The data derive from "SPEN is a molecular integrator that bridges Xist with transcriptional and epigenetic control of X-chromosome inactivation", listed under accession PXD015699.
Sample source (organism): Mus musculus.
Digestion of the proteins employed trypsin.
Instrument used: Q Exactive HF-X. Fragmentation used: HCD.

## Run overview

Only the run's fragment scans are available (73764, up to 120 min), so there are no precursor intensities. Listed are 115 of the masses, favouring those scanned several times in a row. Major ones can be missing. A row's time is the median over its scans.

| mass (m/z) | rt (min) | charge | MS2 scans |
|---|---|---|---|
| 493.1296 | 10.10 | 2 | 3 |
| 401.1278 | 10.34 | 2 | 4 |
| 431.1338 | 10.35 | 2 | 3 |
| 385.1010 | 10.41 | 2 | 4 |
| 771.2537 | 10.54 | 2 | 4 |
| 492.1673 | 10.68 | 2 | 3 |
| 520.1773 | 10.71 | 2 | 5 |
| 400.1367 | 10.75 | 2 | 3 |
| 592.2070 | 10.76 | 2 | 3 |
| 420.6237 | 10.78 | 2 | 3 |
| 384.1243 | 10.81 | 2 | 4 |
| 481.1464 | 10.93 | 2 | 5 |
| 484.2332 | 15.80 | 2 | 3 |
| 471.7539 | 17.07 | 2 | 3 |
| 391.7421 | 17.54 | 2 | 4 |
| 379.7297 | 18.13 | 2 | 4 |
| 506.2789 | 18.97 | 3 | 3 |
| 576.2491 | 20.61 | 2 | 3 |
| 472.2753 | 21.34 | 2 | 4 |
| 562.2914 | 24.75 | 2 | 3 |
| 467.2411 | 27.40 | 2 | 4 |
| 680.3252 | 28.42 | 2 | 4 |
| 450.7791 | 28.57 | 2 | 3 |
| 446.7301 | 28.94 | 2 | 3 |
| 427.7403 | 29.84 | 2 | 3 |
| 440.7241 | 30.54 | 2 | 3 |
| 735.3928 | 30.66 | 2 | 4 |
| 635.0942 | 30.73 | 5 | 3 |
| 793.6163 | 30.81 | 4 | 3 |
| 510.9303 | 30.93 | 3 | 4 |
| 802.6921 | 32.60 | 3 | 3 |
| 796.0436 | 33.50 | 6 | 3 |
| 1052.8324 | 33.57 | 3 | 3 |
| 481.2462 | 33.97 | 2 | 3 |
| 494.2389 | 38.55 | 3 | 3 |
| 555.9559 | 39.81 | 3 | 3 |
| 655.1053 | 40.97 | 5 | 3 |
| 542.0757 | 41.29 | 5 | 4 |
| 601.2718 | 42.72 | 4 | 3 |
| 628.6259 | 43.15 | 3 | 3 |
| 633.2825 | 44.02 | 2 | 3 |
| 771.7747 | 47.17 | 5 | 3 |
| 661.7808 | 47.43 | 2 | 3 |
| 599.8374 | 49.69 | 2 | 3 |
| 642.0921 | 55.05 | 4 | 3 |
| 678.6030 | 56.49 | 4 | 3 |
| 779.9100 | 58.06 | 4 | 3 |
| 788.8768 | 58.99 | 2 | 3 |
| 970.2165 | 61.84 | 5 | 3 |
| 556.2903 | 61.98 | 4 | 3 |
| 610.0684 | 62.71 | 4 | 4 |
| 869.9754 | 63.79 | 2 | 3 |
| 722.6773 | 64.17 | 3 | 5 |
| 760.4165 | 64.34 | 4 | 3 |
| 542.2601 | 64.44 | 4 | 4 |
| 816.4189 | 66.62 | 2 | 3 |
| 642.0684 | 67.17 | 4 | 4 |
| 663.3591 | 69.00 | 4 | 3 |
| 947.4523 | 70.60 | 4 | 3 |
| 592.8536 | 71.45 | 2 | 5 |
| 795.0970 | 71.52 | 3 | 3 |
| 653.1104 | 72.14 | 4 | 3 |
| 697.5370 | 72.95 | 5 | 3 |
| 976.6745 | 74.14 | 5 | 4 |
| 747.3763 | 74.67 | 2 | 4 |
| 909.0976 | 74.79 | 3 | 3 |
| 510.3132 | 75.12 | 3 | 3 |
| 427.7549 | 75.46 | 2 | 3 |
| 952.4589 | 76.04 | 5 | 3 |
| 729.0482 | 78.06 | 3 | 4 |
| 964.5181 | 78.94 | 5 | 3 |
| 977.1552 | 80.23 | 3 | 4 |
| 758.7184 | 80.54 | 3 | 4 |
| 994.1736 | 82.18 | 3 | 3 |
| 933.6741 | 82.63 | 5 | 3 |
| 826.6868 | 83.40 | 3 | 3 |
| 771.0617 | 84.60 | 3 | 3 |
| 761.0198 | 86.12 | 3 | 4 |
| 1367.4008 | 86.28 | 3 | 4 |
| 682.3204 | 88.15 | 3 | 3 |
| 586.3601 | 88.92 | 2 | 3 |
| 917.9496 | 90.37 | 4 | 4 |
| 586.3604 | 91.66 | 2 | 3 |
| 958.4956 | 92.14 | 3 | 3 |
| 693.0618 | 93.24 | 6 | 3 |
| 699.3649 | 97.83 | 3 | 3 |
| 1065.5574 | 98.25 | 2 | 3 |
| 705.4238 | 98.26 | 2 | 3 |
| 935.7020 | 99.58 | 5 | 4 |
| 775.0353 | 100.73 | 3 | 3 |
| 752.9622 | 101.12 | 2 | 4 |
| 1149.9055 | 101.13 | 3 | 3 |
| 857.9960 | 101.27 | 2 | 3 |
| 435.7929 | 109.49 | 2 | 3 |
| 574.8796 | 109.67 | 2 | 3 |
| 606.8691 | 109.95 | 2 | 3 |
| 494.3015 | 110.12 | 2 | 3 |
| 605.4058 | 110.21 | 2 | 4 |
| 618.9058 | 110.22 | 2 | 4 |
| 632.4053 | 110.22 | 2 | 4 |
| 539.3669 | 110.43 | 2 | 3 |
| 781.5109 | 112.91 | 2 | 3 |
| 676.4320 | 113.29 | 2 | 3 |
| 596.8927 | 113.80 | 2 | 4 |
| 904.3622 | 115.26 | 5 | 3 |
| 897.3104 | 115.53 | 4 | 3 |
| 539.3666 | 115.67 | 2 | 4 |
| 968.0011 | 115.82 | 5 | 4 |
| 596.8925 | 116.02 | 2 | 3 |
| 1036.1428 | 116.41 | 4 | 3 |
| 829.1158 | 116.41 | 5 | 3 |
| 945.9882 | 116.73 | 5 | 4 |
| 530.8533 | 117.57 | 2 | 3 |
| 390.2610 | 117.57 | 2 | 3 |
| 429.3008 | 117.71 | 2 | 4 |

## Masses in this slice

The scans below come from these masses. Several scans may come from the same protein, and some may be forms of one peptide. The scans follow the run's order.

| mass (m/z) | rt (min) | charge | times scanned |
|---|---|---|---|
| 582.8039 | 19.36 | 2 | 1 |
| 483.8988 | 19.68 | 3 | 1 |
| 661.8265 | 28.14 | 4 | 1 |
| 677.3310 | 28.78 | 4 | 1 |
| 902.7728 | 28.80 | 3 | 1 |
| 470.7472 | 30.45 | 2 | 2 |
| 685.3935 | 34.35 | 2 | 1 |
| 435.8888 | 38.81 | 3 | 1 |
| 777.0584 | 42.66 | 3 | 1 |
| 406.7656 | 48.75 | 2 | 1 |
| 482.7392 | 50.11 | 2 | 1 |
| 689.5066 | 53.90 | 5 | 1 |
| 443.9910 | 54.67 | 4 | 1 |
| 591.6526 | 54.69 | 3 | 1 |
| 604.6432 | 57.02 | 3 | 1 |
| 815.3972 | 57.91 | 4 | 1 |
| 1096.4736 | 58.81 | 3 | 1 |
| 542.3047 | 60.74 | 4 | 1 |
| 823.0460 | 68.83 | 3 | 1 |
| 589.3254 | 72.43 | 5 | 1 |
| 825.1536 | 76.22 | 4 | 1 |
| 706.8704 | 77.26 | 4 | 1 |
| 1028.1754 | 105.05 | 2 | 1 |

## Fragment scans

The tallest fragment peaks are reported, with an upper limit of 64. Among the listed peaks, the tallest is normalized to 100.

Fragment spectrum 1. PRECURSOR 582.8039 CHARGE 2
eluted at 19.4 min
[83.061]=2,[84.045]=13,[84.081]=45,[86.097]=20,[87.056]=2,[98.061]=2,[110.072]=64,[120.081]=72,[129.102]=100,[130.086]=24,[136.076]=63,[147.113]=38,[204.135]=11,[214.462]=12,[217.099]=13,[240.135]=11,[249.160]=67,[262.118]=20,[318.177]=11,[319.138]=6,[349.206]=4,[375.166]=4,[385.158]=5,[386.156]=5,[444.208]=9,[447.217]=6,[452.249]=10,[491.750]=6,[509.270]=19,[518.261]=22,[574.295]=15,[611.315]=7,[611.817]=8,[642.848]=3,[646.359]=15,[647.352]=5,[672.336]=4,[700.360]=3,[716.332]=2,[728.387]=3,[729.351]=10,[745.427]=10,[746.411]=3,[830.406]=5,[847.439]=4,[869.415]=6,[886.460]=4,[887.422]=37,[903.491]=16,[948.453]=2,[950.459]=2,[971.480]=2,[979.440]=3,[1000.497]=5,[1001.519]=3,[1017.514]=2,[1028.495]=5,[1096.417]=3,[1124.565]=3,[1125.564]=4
Ions assigned: 147.11 y1; 204.14 y2; 318.18 y3; 447.22 y4; 518.26 y5; 646.36 y6; 745.43 y7; 903.49 y9; 452.25 y9 2+; 509.27 y10 2+; 262.12 b2; 319.14 b3; 647.35 b6; 847.44 b8; 129.10 y1-H2O; 130.09 y1-NH3; 728.39 y7-NH3; 886.46 y9-NH3; 830.41 b8-NH3; 1000.50 b10-H2O; 574.30 parent-NH3 2+; 84.05 Imm-E-H2O; 84.08 Imm-K-NH3; 87.06 Imm-N; 120.08 Imm-F
Leading candidate: FNGTVKAENGK
Reliability: confident
Source protein: Glyceraldehyde-3-phosphate dehydrogenase (Gapdh, P16858)

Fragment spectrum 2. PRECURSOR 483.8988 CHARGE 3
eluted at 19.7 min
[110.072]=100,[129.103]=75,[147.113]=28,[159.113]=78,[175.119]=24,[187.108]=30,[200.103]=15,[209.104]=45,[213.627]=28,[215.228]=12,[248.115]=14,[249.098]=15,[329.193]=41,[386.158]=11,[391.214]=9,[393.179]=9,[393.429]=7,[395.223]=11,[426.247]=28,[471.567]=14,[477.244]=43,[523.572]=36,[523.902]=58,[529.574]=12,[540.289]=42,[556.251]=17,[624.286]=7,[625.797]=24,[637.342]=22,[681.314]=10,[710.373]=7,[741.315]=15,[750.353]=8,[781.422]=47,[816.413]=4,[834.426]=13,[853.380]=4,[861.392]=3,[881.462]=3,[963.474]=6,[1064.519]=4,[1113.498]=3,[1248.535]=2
Ions assigned: 147.11 y1; 834.43 y7; 963.47 y8; 1064.52 y9; 625.80 y11 2+; 200.10 b2; 129.10 y1-H2O; 816.41 y7-H2O; 681.31 y12-NH3 2+
Leading candidate: AQGETEDSERLSK
Reliability: probable
Source protein: Mediator of RNA polymerase II transcription subunit 1 (Med1, Q925J9)

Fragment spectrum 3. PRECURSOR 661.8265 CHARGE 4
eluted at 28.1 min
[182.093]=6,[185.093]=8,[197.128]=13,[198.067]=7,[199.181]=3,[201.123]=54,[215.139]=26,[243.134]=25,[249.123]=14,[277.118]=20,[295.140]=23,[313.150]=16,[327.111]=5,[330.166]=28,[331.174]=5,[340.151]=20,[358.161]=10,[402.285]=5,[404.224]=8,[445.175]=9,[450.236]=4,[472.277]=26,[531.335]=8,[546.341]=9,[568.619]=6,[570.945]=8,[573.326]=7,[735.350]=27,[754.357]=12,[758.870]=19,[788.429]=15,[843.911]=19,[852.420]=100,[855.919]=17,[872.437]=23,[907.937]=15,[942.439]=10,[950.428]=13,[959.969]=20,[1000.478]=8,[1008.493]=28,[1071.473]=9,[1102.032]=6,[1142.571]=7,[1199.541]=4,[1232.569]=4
Ions assigned: 472.28 y4; 573.33 y5; 1142.57 y10; 754.36 y13 2+; 852.42 y15 2+; 568.62 y15 3+; 959.97 y17 2+; 1008.49 y18 2+; 201.12 b2; 330.17 b3; 855.92 b16 2+; 570.95 b16 3+; 843.91 y15-NH3 2+; 907.94 y16-NH3 2+; 185.09 internal PS; 197.13 internal PV; 215.14 internal LE-CO; 243.13 internal LE; 295.14 internal PSQ-H2O; 313.15 internal PSQ; 340.15 internal ELD-H2O; 358.16 internal ELD
Leading candidate: SLELDAPSQPVNNHHAHSHTPVEK
Reliability: probable
Source protein: Inhibitor of growth protein 3 (Ing3, Q8VEK6)

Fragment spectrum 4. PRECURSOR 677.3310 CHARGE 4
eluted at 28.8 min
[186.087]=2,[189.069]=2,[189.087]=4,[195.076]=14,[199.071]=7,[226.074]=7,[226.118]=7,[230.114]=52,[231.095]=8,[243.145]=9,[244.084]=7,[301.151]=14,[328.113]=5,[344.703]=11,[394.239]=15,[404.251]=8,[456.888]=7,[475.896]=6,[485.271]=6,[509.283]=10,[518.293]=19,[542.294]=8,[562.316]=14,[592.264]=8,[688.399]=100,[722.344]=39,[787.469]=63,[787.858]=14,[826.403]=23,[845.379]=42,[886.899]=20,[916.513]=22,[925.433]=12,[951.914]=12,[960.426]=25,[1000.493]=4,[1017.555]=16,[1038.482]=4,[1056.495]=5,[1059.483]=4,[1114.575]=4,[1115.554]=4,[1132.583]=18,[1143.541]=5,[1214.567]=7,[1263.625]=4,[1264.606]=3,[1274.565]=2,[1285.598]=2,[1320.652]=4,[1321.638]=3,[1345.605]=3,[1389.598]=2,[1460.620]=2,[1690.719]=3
Ions assigned: 404.25 y3; 518.29 y4; 688.40 y6; 344.70 y6 2+; 787.47 y7; 394.24 y7 2+; 916.51 y8; 1017.56 y9; 509.28 y9 2+; 1132.58 y10; 1263.63 y11; 1320.65 y12; 826.40 y23 3+; 230.11 b2; 301.15 b3; 722.34 b14 2+; 787.86 b15 2+; 845.38 b16 2+; 960.43 b18 2+; 1114.58 y10-H2O; 1115.55 y10-NH3; 886.90 b17-H2O 2+; 951.91 b18-NH3 2+; 189.07 internal GM; 231.10 internal TE; 243.15 internal NK; 485.27 internal LNKE
Leading candidate: TQASKDRPDATNTGMDTEVGLNKEK
Reliability: confident
Source protein: Telomeric repeat-binding factor 1 (Terf1, P70371)

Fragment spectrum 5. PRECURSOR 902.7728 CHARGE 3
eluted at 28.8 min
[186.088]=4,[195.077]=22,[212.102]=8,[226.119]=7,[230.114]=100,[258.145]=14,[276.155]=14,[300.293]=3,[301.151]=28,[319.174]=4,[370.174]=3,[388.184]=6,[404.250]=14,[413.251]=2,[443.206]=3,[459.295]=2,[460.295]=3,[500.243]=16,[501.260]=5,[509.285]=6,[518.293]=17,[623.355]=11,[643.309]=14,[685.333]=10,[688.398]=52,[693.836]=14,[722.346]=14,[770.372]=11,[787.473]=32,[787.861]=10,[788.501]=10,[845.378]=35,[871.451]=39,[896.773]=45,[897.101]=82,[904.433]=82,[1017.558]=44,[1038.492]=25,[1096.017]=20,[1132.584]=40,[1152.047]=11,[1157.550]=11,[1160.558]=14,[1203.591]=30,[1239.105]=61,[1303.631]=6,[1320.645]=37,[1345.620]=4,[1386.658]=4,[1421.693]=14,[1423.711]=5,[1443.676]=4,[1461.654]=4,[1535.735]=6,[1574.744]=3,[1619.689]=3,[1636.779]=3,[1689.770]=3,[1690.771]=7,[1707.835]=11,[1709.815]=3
Same neutral mass as scan 4, in a different charge state and at about the same time. Recurring here: that scan's y3, y4, y6, y7, y9, y9 2+, y10 and y12.
Ions assigned: 276.16 y2; 404.25 y3; 518.29 y4; 688.40 y6; 787.47 y7; 1017.56 y9; 509.29 y9 2+; 1132.58 y10; 1320.65 y12; 1421.69 y13; 1535.74 y14; 1636.78 y15; 1707.84 y16; 1038.49 y19 2+; 1096.02 y20 2+; 1203.59 y22 2+; 1239.11 y23 2+; 230.11 b2; 301.15 b3; 388.18 b4; 500.24 b9 2+; 643.31 b12 2+; 1386.66 b13; 693.84 b13 2+; 1443.68 b14; 722.35 b14 2+; 787.86 b15 2+; 1689.77 b16; 845.38 b16 2+; 258.15 y2-H2O; 501.26 y4-NH3; 1303.63 y12-NH3; 212.10 b2-H2O; 370.17 b4-H2O; 770.37 b7-NH3; 896.77 parent-H2O 3+; 897.10 parent-NH3 3+; 413.25 internal GLNK
Leading candidate: TQASKDRPDATNTGMDTEVGLNKEK
Reliability: confident
Source protein: Telomeric repeat-binding factor 1 (Terf1, P70371)

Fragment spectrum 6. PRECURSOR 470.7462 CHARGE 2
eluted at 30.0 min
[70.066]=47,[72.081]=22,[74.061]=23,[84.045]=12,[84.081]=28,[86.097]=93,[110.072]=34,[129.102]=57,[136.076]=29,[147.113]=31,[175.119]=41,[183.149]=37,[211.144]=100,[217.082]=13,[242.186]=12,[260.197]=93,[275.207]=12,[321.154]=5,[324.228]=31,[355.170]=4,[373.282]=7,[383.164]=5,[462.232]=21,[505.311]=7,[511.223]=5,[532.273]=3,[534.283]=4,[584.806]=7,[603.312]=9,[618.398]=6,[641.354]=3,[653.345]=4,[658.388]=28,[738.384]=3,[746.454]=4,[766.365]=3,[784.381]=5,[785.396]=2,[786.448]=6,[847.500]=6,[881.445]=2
Ions assigned: 175.12 y1; 653.35 y5; 784.38 y6; 532.27 b4; 603.31 b5; 321.15 y2-NH3; 462.23 parent-NH3 2+; 86.10 Imm-L/I; 136.08 Imm-Y
Leading candidate: RMMLAYR
Reliability: confident
Source protein: SURP and G-patch domain-containing protein 1 (Sugp1, Q8CH02)

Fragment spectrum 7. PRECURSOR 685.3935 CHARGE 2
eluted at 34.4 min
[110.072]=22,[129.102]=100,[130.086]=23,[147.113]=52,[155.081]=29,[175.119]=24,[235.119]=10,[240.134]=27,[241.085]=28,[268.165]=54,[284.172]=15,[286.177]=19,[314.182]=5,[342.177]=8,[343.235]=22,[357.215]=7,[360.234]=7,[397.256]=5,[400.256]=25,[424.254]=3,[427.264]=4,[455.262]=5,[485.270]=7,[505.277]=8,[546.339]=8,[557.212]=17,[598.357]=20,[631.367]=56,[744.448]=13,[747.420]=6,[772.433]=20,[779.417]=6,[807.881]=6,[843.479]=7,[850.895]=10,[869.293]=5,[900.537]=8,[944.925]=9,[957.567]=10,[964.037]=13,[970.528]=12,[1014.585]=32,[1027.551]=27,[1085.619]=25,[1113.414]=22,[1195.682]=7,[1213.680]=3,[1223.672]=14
Ions assigned: 147.11 y1; 343.24 y3; 400.26 y4; 1213.68 y13; 772.43 b8; 970.53 b10; 1027.55 b11; 1223.67 b13; 129.10 y1-H2O; 130.09 y1-NH3; 1195.68 y13-H2O; 505.28 b11-H2O 2+
Leading candidate: RTGLGLSSPTGPVK
Reliability: probable
Source protein: SURP and G-patch domain-containing protein 1 (Sugp1, Q8CH02)

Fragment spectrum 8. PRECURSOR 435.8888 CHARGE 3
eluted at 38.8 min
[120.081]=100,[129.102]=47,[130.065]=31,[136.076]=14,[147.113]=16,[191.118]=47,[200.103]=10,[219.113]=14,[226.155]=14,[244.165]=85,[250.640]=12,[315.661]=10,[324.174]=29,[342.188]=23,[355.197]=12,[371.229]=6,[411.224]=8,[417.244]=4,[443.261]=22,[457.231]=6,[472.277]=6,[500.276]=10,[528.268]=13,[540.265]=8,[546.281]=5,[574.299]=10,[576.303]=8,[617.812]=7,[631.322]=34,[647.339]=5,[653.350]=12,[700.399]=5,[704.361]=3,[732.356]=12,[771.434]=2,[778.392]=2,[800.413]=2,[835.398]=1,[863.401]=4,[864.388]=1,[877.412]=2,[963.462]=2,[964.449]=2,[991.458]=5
Ions assigned: 147.11 y1; 244.17 y2; 443.26 y4; 574.30 y5; 631.32 y6; 778.39 y7; 617.81 y10 2+; 342.19 b3; 528.27 b4; 732.36 b6; 863.40 b7; 129.10 y1-H2O; 226.16 y2-H2O; 355.20 y3-NH3; 324.17 b3-H2O; 500.28 a4; 704.36 a6; 835.40 a7; 200.10 internal AQ; 457.23 internal NRW; 120.08 Imm-F
Leading candidate: ANRWFGMAQPK
Reliability: confident
Source protein: SURP and G-patch domain-containing protein 1 (Sugp1, Q8CH02)

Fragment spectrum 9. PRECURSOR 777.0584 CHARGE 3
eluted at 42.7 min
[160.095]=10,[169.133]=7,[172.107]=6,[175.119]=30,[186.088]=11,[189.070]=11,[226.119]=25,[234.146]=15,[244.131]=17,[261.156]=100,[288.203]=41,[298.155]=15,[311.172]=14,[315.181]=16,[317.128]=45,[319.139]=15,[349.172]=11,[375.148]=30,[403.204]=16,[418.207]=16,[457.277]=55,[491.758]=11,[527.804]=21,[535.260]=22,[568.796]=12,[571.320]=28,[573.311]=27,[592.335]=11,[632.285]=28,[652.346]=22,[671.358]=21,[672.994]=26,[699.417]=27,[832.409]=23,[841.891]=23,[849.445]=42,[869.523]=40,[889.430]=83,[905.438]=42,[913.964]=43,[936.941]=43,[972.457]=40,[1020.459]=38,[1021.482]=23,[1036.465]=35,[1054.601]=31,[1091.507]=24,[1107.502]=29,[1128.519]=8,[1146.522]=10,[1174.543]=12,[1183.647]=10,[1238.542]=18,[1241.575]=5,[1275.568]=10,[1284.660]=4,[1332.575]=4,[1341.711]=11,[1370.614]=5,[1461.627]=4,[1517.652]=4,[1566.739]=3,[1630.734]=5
Ions assigned: 261.16 y2; 457.28 y4; 571.32 y5; 699.42 y6; 869.52 y8; 1054.60 y10; 527.80 y10 2+; 1183.65 y11; 1341.71 y13; 671.36 y13 2+; 849.45 y17 2+; 913.96 y18 2+; 652.35 y19 3+; 189.07 b2; 375.15 b3; 632.29 b5; 1146.52 b11; 1275.57 b12; 1332.58 b13; 1517.65 b15; 1630.73 b16; 936.94 b18 2+; 244.13 y2-NH3; 1128.52 b11-H2O; 186.09 internal GQ; 311.17 internal NPV; 315.18 internal WK
Leading candidate: MGWKEGEGLGTEGQGIKNPVNK
Reliability: confident
Source protein: SURP and G-patch domain-containing protein 1 (Sugp1, Q8CH02)
Further peaks fit a co-eluting peptide: MGQM[+15.9949]AMGGAMGINNR [z=2] - 175.12 y1; 317.13 b3; 403.20 y3; 573.31 y5; 832.41 y8; 889.43 y9; 1091.51 y11; 1238.54 y12

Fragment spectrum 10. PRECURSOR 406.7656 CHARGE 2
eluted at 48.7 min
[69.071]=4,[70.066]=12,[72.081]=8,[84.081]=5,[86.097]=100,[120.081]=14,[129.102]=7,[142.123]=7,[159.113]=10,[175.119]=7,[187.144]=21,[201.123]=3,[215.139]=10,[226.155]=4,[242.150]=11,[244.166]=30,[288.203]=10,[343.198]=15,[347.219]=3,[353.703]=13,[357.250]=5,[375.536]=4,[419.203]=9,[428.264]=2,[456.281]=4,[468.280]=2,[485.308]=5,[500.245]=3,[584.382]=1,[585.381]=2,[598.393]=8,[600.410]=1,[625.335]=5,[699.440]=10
Ions assigned: 244.17 y2; 357.25 y3; 485.31 y4; 598.39 y5; 699.44 y6; 215.14 b2; 456.28 b4; 129.10 y1-H2O; 226.16 y2-H2O; 468.28 y4-NH3; 187.14 a2; 242.15 internal IQ; 343.20 internal TIQ; 70.07 Imm-P; 84.08 Imm-K-NH3; 86.10 Imm-L/I
Leading candidate: ITIQIPK
Reliability: confident
Source protein: Mediator of RNA polymerase II transcription subunit 1 (Med1, Q925J9)

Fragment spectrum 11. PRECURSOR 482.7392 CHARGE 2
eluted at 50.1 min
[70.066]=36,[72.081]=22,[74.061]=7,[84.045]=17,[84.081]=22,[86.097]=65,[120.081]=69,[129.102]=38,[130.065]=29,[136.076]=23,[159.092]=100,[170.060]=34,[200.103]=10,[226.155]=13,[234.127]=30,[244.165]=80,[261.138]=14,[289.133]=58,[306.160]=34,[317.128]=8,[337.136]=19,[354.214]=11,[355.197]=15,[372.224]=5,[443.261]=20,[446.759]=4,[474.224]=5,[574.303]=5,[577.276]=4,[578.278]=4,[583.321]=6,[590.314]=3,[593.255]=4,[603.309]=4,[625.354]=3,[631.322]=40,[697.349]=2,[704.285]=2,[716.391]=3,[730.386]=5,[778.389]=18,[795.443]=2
Compared with scan 8, the neutral mass is about 341.18 Da lighter. The peaks in common include that scan's y2, y4, y5, y6 and y7.
Ions assigned: 244.17 y2; 372.22 y3; 443.26 y4; 574.30 y5; 631.32 y6; 778.39 y7; 593.26 b5; 129.10 y1-H2O; 226.16 y2-H2O; 354.21 y3-H2O; 355.20 y3-NH3; 704.29 b6-NH3; 306.16 a2; 474.22 parent-NH3 2+; 200.10 internal AQ; 70.07 Imm-P; 84.05 Imm-Q-NH3; 84.08 Imm-K-NH3; 120.08 Imm-F; 159.09 Imm-W
Leading candidate: WFGMAQPK
Reliability: confident
Source protein: SURP and G-patch domain-containing protein 1 (Sugp1, Q8CH02)

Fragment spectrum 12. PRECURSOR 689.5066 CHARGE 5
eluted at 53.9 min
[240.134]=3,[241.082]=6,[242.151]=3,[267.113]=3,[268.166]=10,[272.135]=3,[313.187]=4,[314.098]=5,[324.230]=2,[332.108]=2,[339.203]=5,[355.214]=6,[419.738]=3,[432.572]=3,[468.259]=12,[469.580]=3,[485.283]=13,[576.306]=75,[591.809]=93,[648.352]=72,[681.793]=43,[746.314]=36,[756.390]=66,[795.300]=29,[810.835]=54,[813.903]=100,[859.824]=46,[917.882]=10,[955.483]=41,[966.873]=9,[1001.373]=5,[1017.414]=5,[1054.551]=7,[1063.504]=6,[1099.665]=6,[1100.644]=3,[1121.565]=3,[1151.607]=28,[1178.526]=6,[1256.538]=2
Ions assigned: 355.21 y5 2+; 419.74 y6 2+; 591.81 y9 2+; 648.35 y10 2+; 432.57 y10 3+; 756.39 y12 2+; 813.90 y13 2+; 313.19 b3; 1063.50 b9; 1178.53 b10; 795.30 b13 2+; 859.82 b14 2+; 966.87 b16 2+; 681.79 b12-H3PO4 2+; 746.31 b13-H3PO4 2+; 810.84 b14-H3PO4 2+; 917.88 b16-H3PO4 2+; 242.15 internal LQ; 314.10 internal DSE-H2O; 332.11 internal DSE
Leading candidate: ALQQHQHGYDS[+79.9663]DEEVDSELGTWEHQLRR
Reliability: probable
Source protein: SURP and G-patch domain-containing protein 1 (Sugp1, Q8CH02)

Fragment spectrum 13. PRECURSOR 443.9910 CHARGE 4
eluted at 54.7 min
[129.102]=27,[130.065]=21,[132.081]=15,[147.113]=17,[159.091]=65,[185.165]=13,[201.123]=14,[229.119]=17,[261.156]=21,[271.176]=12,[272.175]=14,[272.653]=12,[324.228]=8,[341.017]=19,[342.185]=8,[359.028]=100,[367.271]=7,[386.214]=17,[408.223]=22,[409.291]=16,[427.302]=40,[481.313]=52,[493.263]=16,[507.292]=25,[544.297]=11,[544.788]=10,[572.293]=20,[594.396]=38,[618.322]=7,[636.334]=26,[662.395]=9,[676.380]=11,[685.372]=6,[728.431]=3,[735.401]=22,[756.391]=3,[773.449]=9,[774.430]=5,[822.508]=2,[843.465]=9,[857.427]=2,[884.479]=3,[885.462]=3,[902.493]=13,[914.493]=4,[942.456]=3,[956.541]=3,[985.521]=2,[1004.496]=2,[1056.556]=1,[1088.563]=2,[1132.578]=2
Ions assigned: 147.11 y1; 773.45 y6; 902.49 y7; 1088.56 y8; 544.79 y8 2+; 386.21 b3; 572.29 b4; 685.37 b5; 129.10 y1-H2O; 884.48 y7-H2O; 885.46 y7-NH3; 544.30 a4; 159.09 Imm-W
Leading candidate: RQTWLWEEDRILK
Reliability: confident
Source protein: Telomeric repeat-binding factor 1 (Terf1, P70371)
Further peaks fit a co-eluting peptide: KAAPLIVEVFNK [z=3] - 261.16 y2; 271.18 b3; 408.22 y3; 481.31 b5; 507.29 y4; 594.40 b6; 636.33 y5; 735.40 y6; 822.51 b8

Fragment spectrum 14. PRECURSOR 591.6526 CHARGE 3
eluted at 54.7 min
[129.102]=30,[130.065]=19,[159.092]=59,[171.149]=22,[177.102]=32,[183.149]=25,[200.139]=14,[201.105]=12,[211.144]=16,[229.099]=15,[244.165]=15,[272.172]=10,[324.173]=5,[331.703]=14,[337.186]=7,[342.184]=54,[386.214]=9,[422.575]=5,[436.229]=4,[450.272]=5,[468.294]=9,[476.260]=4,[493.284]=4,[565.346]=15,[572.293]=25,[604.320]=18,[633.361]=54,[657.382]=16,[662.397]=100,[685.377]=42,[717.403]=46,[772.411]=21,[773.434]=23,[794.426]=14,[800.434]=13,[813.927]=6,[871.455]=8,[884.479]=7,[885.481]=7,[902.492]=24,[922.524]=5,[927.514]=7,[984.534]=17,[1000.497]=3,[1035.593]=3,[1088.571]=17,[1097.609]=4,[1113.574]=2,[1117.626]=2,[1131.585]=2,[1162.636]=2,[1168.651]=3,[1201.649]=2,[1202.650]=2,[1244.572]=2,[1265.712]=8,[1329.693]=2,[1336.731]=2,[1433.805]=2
The same neutral mass as scan 13, at another charge and at about the same time. Shared peaks include that scan's b3, b4, b5, y7 and y8.
Ions assigned: 902.49 y7; 1088.57 y8; 1201.65 y9; 386.21 b3; 572.29 b4; 685.38 b5; 871.46 b6; 436.23 b6 2+; 1000.50 b7; 1244.57 b9; 813.93 b12 2+; 129.10 y1-H2O; 884.48 y7-H2O; 657.38 a5; 159.09 Imm-W; 885.48 y7-H2O isotope; 1202.65 y9 isotope
Leading candidate: RQTWLWEEDRILK
Reliability: confident
Source protein: Telomeric repeat-binding factor 1 (Terf1, P70371)
Further peaks fit a co-eluting peptide: MPLPAPALGHQPPPVPR [z=3] - 229.10 b2; 272.17 y2; 342.18 b3; 468.29 y4; 565.35 y5; 662.40 y6; 927.51 y8; 984.53 y9; 1168.65 y11; 1265.71 y12; 1433.81 y14

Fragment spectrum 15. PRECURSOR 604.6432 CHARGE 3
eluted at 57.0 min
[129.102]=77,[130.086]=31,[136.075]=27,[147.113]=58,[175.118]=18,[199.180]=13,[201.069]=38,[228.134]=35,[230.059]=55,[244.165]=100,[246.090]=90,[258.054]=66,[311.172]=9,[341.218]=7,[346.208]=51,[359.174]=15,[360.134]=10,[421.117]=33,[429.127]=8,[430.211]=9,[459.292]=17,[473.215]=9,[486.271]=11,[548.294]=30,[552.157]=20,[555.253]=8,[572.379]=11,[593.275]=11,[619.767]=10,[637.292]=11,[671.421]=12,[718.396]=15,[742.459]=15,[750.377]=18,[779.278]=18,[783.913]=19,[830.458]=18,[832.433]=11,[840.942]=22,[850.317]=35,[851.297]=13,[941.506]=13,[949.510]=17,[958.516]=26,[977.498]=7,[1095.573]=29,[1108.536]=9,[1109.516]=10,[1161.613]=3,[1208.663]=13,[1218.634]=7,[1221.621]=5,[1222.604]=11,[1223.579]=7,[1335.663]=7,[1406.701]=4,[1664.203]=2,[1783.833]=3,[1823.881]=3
Ions assigned: 147.11 y1; 346.21 y3; 459.29 y4; 572.38 y5; 830.46 y7; 958.52 y8; 1095.57 y9; 548.29 y9 2+; 1208.66 y10; 718.40 y12 2+; 783.91 y13 2+; 840.94 y14 2+; 246.09 b2; 129.10 y1-H2O; 130.09 y1-NH3; 941.51 y8-NH3; 832.43 y14-NH3 2+; 341.22 internal NIL; 359.17 internal MNI; 360.13 internal NMN; 473.22 internal NMNI
Leading candidate: MNMNILHQEELIAQK
Reliability: confident
Source protein: SURP and G-patch domain-containing protein 1 (Sugp1, Q8CH02)

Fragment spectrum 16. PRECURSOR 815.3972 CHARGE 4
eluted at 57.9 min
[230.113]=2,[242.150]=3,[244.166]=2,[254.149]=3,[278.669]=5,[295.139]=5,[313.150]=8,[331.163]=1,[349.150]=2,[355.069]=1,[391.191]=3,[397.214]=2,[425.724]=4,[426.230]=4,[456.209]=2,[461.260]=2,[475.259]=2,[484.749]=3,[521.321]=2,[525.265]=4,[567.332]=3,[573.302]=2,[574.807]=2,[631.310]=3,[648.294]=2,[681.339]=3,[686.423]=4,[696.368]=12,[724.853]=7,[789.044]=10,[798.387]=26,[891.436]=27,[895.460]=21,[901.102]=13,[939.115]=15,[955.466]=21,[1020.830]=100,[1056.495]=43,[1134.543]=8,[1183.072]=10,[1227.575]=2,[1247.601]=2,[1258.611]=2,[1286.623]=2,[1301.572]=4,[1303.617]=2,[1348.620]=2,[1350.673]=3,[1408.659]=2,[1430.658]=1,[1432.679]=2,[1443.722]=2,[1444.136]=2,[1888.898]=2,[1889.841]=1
Ions assigned: 521.32 y4; 1301.57 y10; 1286.62 y22 2+; 939.12 y25 3+; 230.11 b3; 331.16 b4; 313.15 b4-H2O
Leading candidate: GATTIDGAGFGIDRPAELSKEDDEYEAFRK
Reliability: probable
Source protein: SURP and G-patch domain-containing protein 1 (Sugp1, Q8CH02)

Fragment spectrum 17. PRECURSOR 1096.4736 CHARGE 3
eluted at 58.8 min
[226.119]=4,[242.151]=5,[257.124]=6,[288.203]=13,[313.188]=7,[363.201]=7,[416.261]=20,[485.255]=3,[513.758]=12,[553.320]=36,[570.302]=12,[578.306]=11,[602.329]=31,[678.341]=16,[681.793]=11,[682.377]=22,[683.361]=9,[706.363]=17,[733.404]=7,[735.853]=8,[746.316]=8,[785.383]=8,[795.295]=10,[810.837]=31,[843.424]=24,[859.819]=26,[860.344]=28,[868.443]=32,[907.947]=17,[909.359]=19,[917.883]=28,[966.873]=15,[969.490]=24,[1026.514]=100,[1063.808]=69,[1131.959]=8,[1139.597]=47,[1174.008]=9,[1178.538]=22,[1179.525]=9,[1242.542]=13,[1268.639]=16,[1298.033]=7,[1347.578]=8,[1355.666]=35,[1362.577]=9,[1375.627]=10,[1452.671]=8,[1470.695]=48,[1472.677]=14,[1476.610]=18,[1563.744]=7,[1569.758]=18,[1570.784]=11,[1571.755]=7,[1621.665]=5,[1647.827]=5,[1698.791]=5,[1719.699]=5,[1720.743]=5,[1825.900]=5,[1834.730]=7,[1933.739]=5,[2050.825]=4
Relative to scan 12, the neutral mass is about 156.10 Da lighter. The peaks in common include scan 12's b3, b10, b13 2+, b14 2+ and b16 2+. Moved by the same mass, divided by the ion's charge: scan 12's y9 2+ to 513.76 (y8 2+ here), y10 2+ to 570.30 (y9 2+ here), y12 2+ to 678.34 (y11 2+ here), y13 2+ to 735.85 (y12 2+ here).
Ions assigned: 288.20 y2; 416.26 y3; 553.32 y4; 868.44 y6; 969.49 y7; 485.26 y7 2+; 1026.51 y8; 513.76 y8 2+; 1139.60 y9; 570.30 y9 2+; 1268.64 y10; 1355.67 y11; 678.34 y11 2+; 1470.70 y12; 735.85 y12 2+; 1569.76 y13; 785.38 y13 2+; 1698.79 y14; 313.19 b3; 578.31 b5; 706.36 b6; 843.42 b7; 1178.54 b10; 795.30 b13 2+; 859.82 b14 2+; 909.36 b15 2+; 966.87 b16 2+; 1452.67 y12-H2O; 1174.01 y20-H3PO4 2+; 1242.54 y21-H3PO4 2+; 1362.58 b12-H3PO4; 681.79 b12-H3PO4 2+; 746.32 b13-H3PO4 2+; 810.84 b14-H3PO4 2+; 917.88 b16-H3PO4 2+; 2050.83 b18-H3PO4; 1063.81 parent-H3PO4 3+; 242.15 internal LQ; 257.12 internal QQ
Leading candidate: ALQQHQHGYDS[+79.9663]DEEVDSELGTWEHQLR
Reliability: confident
Source protein: SURP and G-patch domain-containing protein 1 (Sugp1, Q8CH02)

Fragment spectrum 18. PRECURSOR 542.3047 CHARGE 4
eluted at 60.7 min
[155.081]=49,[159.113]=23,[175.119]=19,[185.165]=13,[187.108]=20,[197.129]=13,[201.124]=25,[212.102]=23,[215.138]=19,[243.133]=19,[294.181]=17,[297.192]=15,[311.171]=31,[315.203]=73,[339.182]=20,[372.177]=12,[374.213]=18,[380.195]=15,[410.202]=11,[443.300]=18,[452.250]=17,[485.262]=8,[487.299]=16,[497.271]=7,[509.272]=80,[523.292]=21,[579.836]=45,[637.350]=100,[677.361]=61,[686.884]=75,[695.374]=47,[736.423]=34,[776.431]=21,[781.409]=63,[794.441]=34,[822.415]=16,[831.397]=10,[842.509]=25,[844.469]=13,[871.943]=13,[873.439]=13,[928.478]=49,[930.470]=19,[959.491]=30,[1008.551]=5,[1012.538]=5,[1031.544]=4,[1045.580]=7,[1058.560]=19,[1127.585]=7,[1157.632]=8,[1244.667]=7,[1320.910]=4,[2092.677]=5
Ions assigned: 315.20 y3; 443.30 y4; 1045.58 y9; 523.29 y9 2+; 579.84 y10 2+; 637.35 y11 2+; 686.88 y12 2+; 736.42 y13 2+; 197.13 b2; 509.27 b5; 695.37 b7; 794.44 b8; 1008.55 b10; 201.12 y2-NH3; 297.19 y3-H2O; 677.36 b7-H2O; 776.43 b8-H2O; 159.11 internal VS-CO; 187.11 internal VS; 212.10 internal PN; 215.14 internal LT; 243.13 internal LE; 311.17 internal PNV; 410.20 internal PTPN; 497.27 internal PNVSV
Leading candidate: VPTPNVSVVDLTCRLEKPAK
Reliability: probable
Competing matches: PVTPNVSVVDLTCRLEKPAK [unlikely]
The order of two neighbouring residues is in doubt.
Source protein: Glyceraldehyde-3-phosphate dehydrogenase (Gapdh, P16858)

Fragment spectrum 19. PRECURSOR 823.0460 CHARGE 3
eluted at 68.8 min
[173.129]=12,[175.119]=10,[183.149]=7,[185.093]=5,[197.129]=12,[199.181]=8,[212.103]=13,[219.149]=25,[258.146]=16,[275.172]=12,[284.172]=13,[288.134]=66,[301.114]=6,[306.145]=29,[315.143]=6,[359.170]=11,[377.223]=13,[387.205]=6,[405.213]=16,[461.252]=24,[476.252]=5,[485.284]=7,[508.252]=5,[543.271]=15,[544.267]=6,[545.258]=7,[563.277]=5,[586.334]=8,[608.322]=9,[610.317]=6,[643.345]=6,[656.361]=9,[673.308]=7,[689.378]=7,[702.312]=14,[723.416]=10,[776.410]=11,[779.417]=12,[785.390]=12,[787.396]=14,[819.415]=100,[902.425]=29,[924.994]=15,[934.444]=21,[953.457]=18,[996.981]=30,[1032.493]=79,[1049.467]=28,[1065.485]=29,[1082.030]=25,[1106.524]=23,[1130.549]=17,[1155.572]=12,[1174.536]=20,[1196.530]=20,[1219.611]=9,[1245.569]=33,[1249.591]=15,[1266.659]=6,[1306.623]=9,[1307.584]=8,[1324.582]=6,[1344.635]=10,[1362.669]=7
Ions assigned: 284.17 y2; 543.27 y4; 656.36 y5; 787.40 y6; 902.43 y7; 1065.49 y8; 1196.53 y9; 1324.58 y10; 508.25 b8 2+; 610.32 b5-NH3; 563.28 b9-H2O 2+
Leading candidate: QLKEQQEMQQMYDMIMQHK
Reliability: confident
Source protein: SURP and G-patch domain-containing protein 1 (Sugp1, Q8CH02)

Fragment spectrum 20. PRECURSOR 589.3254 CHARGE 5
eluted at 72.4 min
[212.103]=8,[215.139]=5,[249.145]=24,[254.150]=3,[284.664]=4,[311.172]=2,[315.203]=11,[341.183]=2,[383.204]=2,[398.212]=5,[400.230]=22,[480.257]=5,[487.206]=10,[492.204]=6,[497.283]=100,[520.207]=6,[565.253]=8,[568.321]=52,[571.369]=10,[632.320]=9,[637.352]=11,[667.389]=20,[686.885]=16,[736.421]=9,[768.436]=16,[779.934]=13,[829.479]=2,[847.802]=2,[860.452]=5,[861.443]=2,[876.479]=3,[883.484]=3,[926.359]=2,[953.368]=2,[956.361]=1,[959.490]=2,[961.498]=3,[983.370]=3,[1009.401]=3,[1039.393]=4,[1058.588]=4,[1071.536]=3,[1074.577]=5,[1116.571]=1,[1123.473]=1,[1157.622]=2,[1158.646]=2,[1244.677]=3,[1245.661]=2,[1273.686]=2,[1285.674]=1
Compared with scan 18, this peptide measures about 776.40 Da heavier. Shared peaks include that scan's y3, y11 2+, y12 2+ and y13 2+. Moved by the same mass: scan 18's b5 to 1285.67 (b12 here).
Ions assigned: 315.20 y3; 1273.69 y11; 637.35 y11 2+; 686.89 y12 2+; 736.42 y13 2+; 779.93 y14 2+; 829.48 y15 2+; 215.14 b2; 876.48 b8; 1074.58 b10; 1285.67 b12; 254.15 b3-H2O
Leading candidate: LTGMAFRVPTPNVSVVDLTCRLEKPAK
Reliability: probable
Source protein: Glyceraldehyde-3-phosphate dehydrogenase (Gapdh, P16858)

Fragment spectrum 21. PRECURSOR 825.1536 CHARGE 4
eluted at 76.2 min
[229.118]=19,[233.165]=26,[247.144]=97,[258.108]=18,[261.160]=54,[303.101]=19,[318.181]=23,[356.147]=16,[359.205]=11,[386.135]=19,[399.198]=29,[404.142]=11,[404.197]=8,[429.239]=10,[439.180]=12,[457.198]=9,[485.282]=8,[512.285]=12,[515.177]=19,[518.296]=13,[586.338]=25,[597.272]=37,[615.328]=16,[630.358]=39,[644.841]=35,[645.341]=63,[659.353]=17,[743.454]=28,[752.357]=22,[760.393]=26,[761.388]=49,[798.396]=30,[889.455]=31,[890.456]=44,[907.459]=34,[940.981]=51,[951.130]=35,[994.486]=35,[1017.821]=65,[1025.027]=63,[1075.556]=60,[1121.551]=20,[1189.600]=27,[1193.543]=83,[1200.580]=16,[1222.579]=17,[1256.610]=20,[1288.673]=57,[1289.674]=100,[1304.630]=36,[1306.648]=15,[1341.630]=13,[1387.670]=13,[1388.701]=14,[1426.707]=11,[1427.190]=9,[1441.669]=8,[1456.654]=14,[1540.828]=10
Ions assigned: 399.20 y3; 512.29 y4; 659.35 y5; 760.39 y6; 907.46 y7; 1075.56 y9; 1189.60 y10; 1304.63 y11; 798.40 y13 2+; 951.13 y25 3+; 1017.82 y27 3+; 247.14 b2; 318.18 b3; 889.46 y7-H2O; 1441.67 b26-NH3 2+; 258.11 internal AEG
Leading candidate: FVAEGGPELEKVAMEDYKDNPAFTFLHDK
Reliability: probable
Source protein: SURP and G-patch domain-containing protein 1 (Sugp1, Q8CH02)

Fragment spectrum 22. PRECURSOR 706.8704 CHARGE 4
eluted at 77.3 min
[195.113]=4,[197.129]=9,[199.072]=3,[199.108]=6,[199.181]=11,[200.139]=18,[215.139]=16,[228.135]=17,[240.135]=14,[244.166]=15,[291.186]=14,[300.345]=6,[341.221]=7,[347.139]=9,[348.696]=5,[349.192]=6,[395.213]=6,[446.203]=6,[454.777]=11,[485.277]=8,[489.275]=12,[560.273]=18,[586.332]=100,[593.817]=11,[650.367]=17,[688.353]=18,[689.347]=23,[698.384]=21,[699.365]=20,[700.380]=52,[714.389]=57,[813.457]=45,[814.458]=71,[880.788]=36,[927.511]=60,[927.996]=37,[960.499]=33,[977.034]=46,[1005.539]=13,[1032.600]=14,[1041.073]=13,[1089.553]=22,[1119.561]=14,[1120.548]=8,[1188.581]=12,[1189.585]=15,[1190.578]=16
Ions assigned: 291.19 y4 2+; 348.70 y5 2+; 454.78 y7 2+; 593.82 y9 2+; 650.37 y10 2+; 714.39 y11 2+; 927.51 y15 2+; 977.03 y16 2+; 1041.07 y17 2+; 880.79 y22 3+; 1005.54 y8-H2O; 341.22 internal VQL
Leading candidate: ALEDADEKVQLANQIYDLVDRHLR
Reliability: probable
Source protein: Inhibitor of growth protein 3 (Ing3, Q8VEK6)

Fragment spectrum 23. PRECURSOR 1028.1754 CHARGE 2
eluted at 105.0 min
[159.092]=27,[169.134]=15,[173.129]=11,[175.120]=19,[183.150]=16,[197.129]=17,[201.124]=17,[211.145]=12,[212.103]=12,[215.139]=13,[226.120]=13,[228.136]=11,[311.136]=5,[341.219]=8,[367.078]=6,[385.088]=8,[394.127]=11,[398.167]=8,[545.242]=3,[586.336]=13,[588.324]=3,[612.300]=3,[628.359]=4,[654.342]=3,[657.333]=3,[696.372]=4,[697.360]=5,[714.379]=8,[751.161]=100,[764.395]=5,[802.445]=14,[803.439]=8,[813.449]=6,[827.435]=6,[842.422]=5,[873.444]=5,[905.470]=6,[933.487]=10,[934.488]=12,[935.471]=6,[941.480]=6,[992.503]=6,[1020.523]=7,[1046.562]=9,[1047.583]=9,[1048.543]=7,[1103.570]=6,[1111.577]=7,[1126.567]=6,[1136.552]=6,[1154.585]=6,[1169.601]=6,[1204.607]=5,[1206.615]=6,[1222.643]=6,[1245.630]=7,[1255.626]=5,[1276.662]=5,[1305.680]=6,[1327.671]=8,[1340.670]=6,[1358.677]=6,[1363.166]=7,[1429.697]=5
Ions assigned: nothing assigned
Leading candidate: unassigned

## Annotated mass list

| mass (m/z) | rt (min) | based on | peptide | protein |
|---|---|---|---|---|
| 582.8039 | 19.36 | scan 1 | FNGTVKAENGK | Gapdh |
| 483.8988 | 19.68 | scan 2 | AQGETEDSERLSK | Med1 |
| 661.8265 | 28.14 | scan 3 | SLELDAPSQPVNNHHAHSHTPVEK | Ing3 |
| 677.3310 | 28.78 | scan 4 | TQASKDRPDATNTGMDTEVGLNKEK | Terf1 |
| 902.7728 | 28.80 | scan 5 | TQASKDRPDATNTGMDTEVGLNKEK | Terf1 |
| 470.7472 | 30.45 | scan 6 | RMMLAYR | Sugp1 |
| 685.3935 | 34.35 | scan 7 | RTGLGLSSPTGPVK | Sugp1 |
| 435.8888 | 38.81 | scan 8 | ANRWFGMAQPK | Sugp1 |
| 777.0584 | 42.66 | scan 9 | MGWKEGEGLGTEGQGIKNPVNK | Sugp1 |
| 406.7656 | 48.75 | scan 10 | ITIQIPK | Med1 |
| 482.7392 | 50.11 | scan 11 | WFGMAQPK | Sugp1 |
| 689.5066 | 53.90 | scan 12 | ALQQHQHGYDS[+79.9663]DEEVDSELGTWEHQLRR | Sugp1 |
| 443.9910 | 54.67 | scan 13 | RQTWLWEEDRILK | Terf1 |
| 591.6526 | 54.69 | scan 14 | RQTWLWEEDRILK | Terf1 |
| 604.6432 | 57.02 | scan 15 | MNMNILHQEELIAQK | Sugp1 |
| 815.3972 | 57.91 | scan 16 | GATTIDGAGFGIDRPAELSKEDDEYEAFRK | Sugp1 |
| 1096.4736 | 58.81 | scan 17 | ALQQHQHGYDS[+79.9663]DEEVDSELGTWEHQLR | Sugp1 |
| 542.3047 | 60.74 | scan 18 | VPTPNVSVVDLTCRLEKPAK | Gapdh |
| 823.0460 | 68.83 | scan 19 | QLKEQQEMQQMYDMIMQHK | Sugp1 |
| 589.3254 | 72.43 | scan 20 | LTGMAFRVPTPNVSVVDLTCRLEKPAK | Gapdh |
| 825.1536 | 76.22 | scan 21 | FVAEGGPELEKVAMEDYKDNPAFTFLHDK | Sugp1 |
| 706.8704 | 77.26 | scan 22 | ALEDADEKVQLANQIYDLVDRHLR | Ing3 |
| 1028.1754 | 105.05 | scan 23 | unknown | - |

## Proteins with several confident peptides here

- Scans 1, 18 and 20: 3 peptides of Glyceraldehyde-3-phosphate dehydrogenase (Gapdh, P16858). These scans cover residues 54-64 and 226-252 of its 333 residues.
- Scans 2 and 10: 2 peptides of Mediator of RNA polymerase II transcription subunit 1 (Med1, Q925J9). These scans cover residues 3-15 and 1063-1069 of its 1575 residues.
- Scans 3 and 22: 2 peptides of Inhibitor of growth protein 3 (Ing3, Q8VEK6). These scans cover residues 72-95 and 123-146 of its 421 residues.
- Scans 4, 5, 13 and 14: 2 peptides of Telomeric repeat-binding factor 1 (Terf1, P70371). These scans cover residues 258-282 and 367-379 of its 421 residues.
- Scans 6, 7, 8, 9, 11, 12, 15, 16, 17, 19 and 21: 11 peptides of SURP and G-patch domain-containing protein 1 (Sugp1, Q8CH02). These scans cover residues 14-24, 28-42, 127-140, 194-222, 442-460, 473-500 and 571-629 of its 643 residues.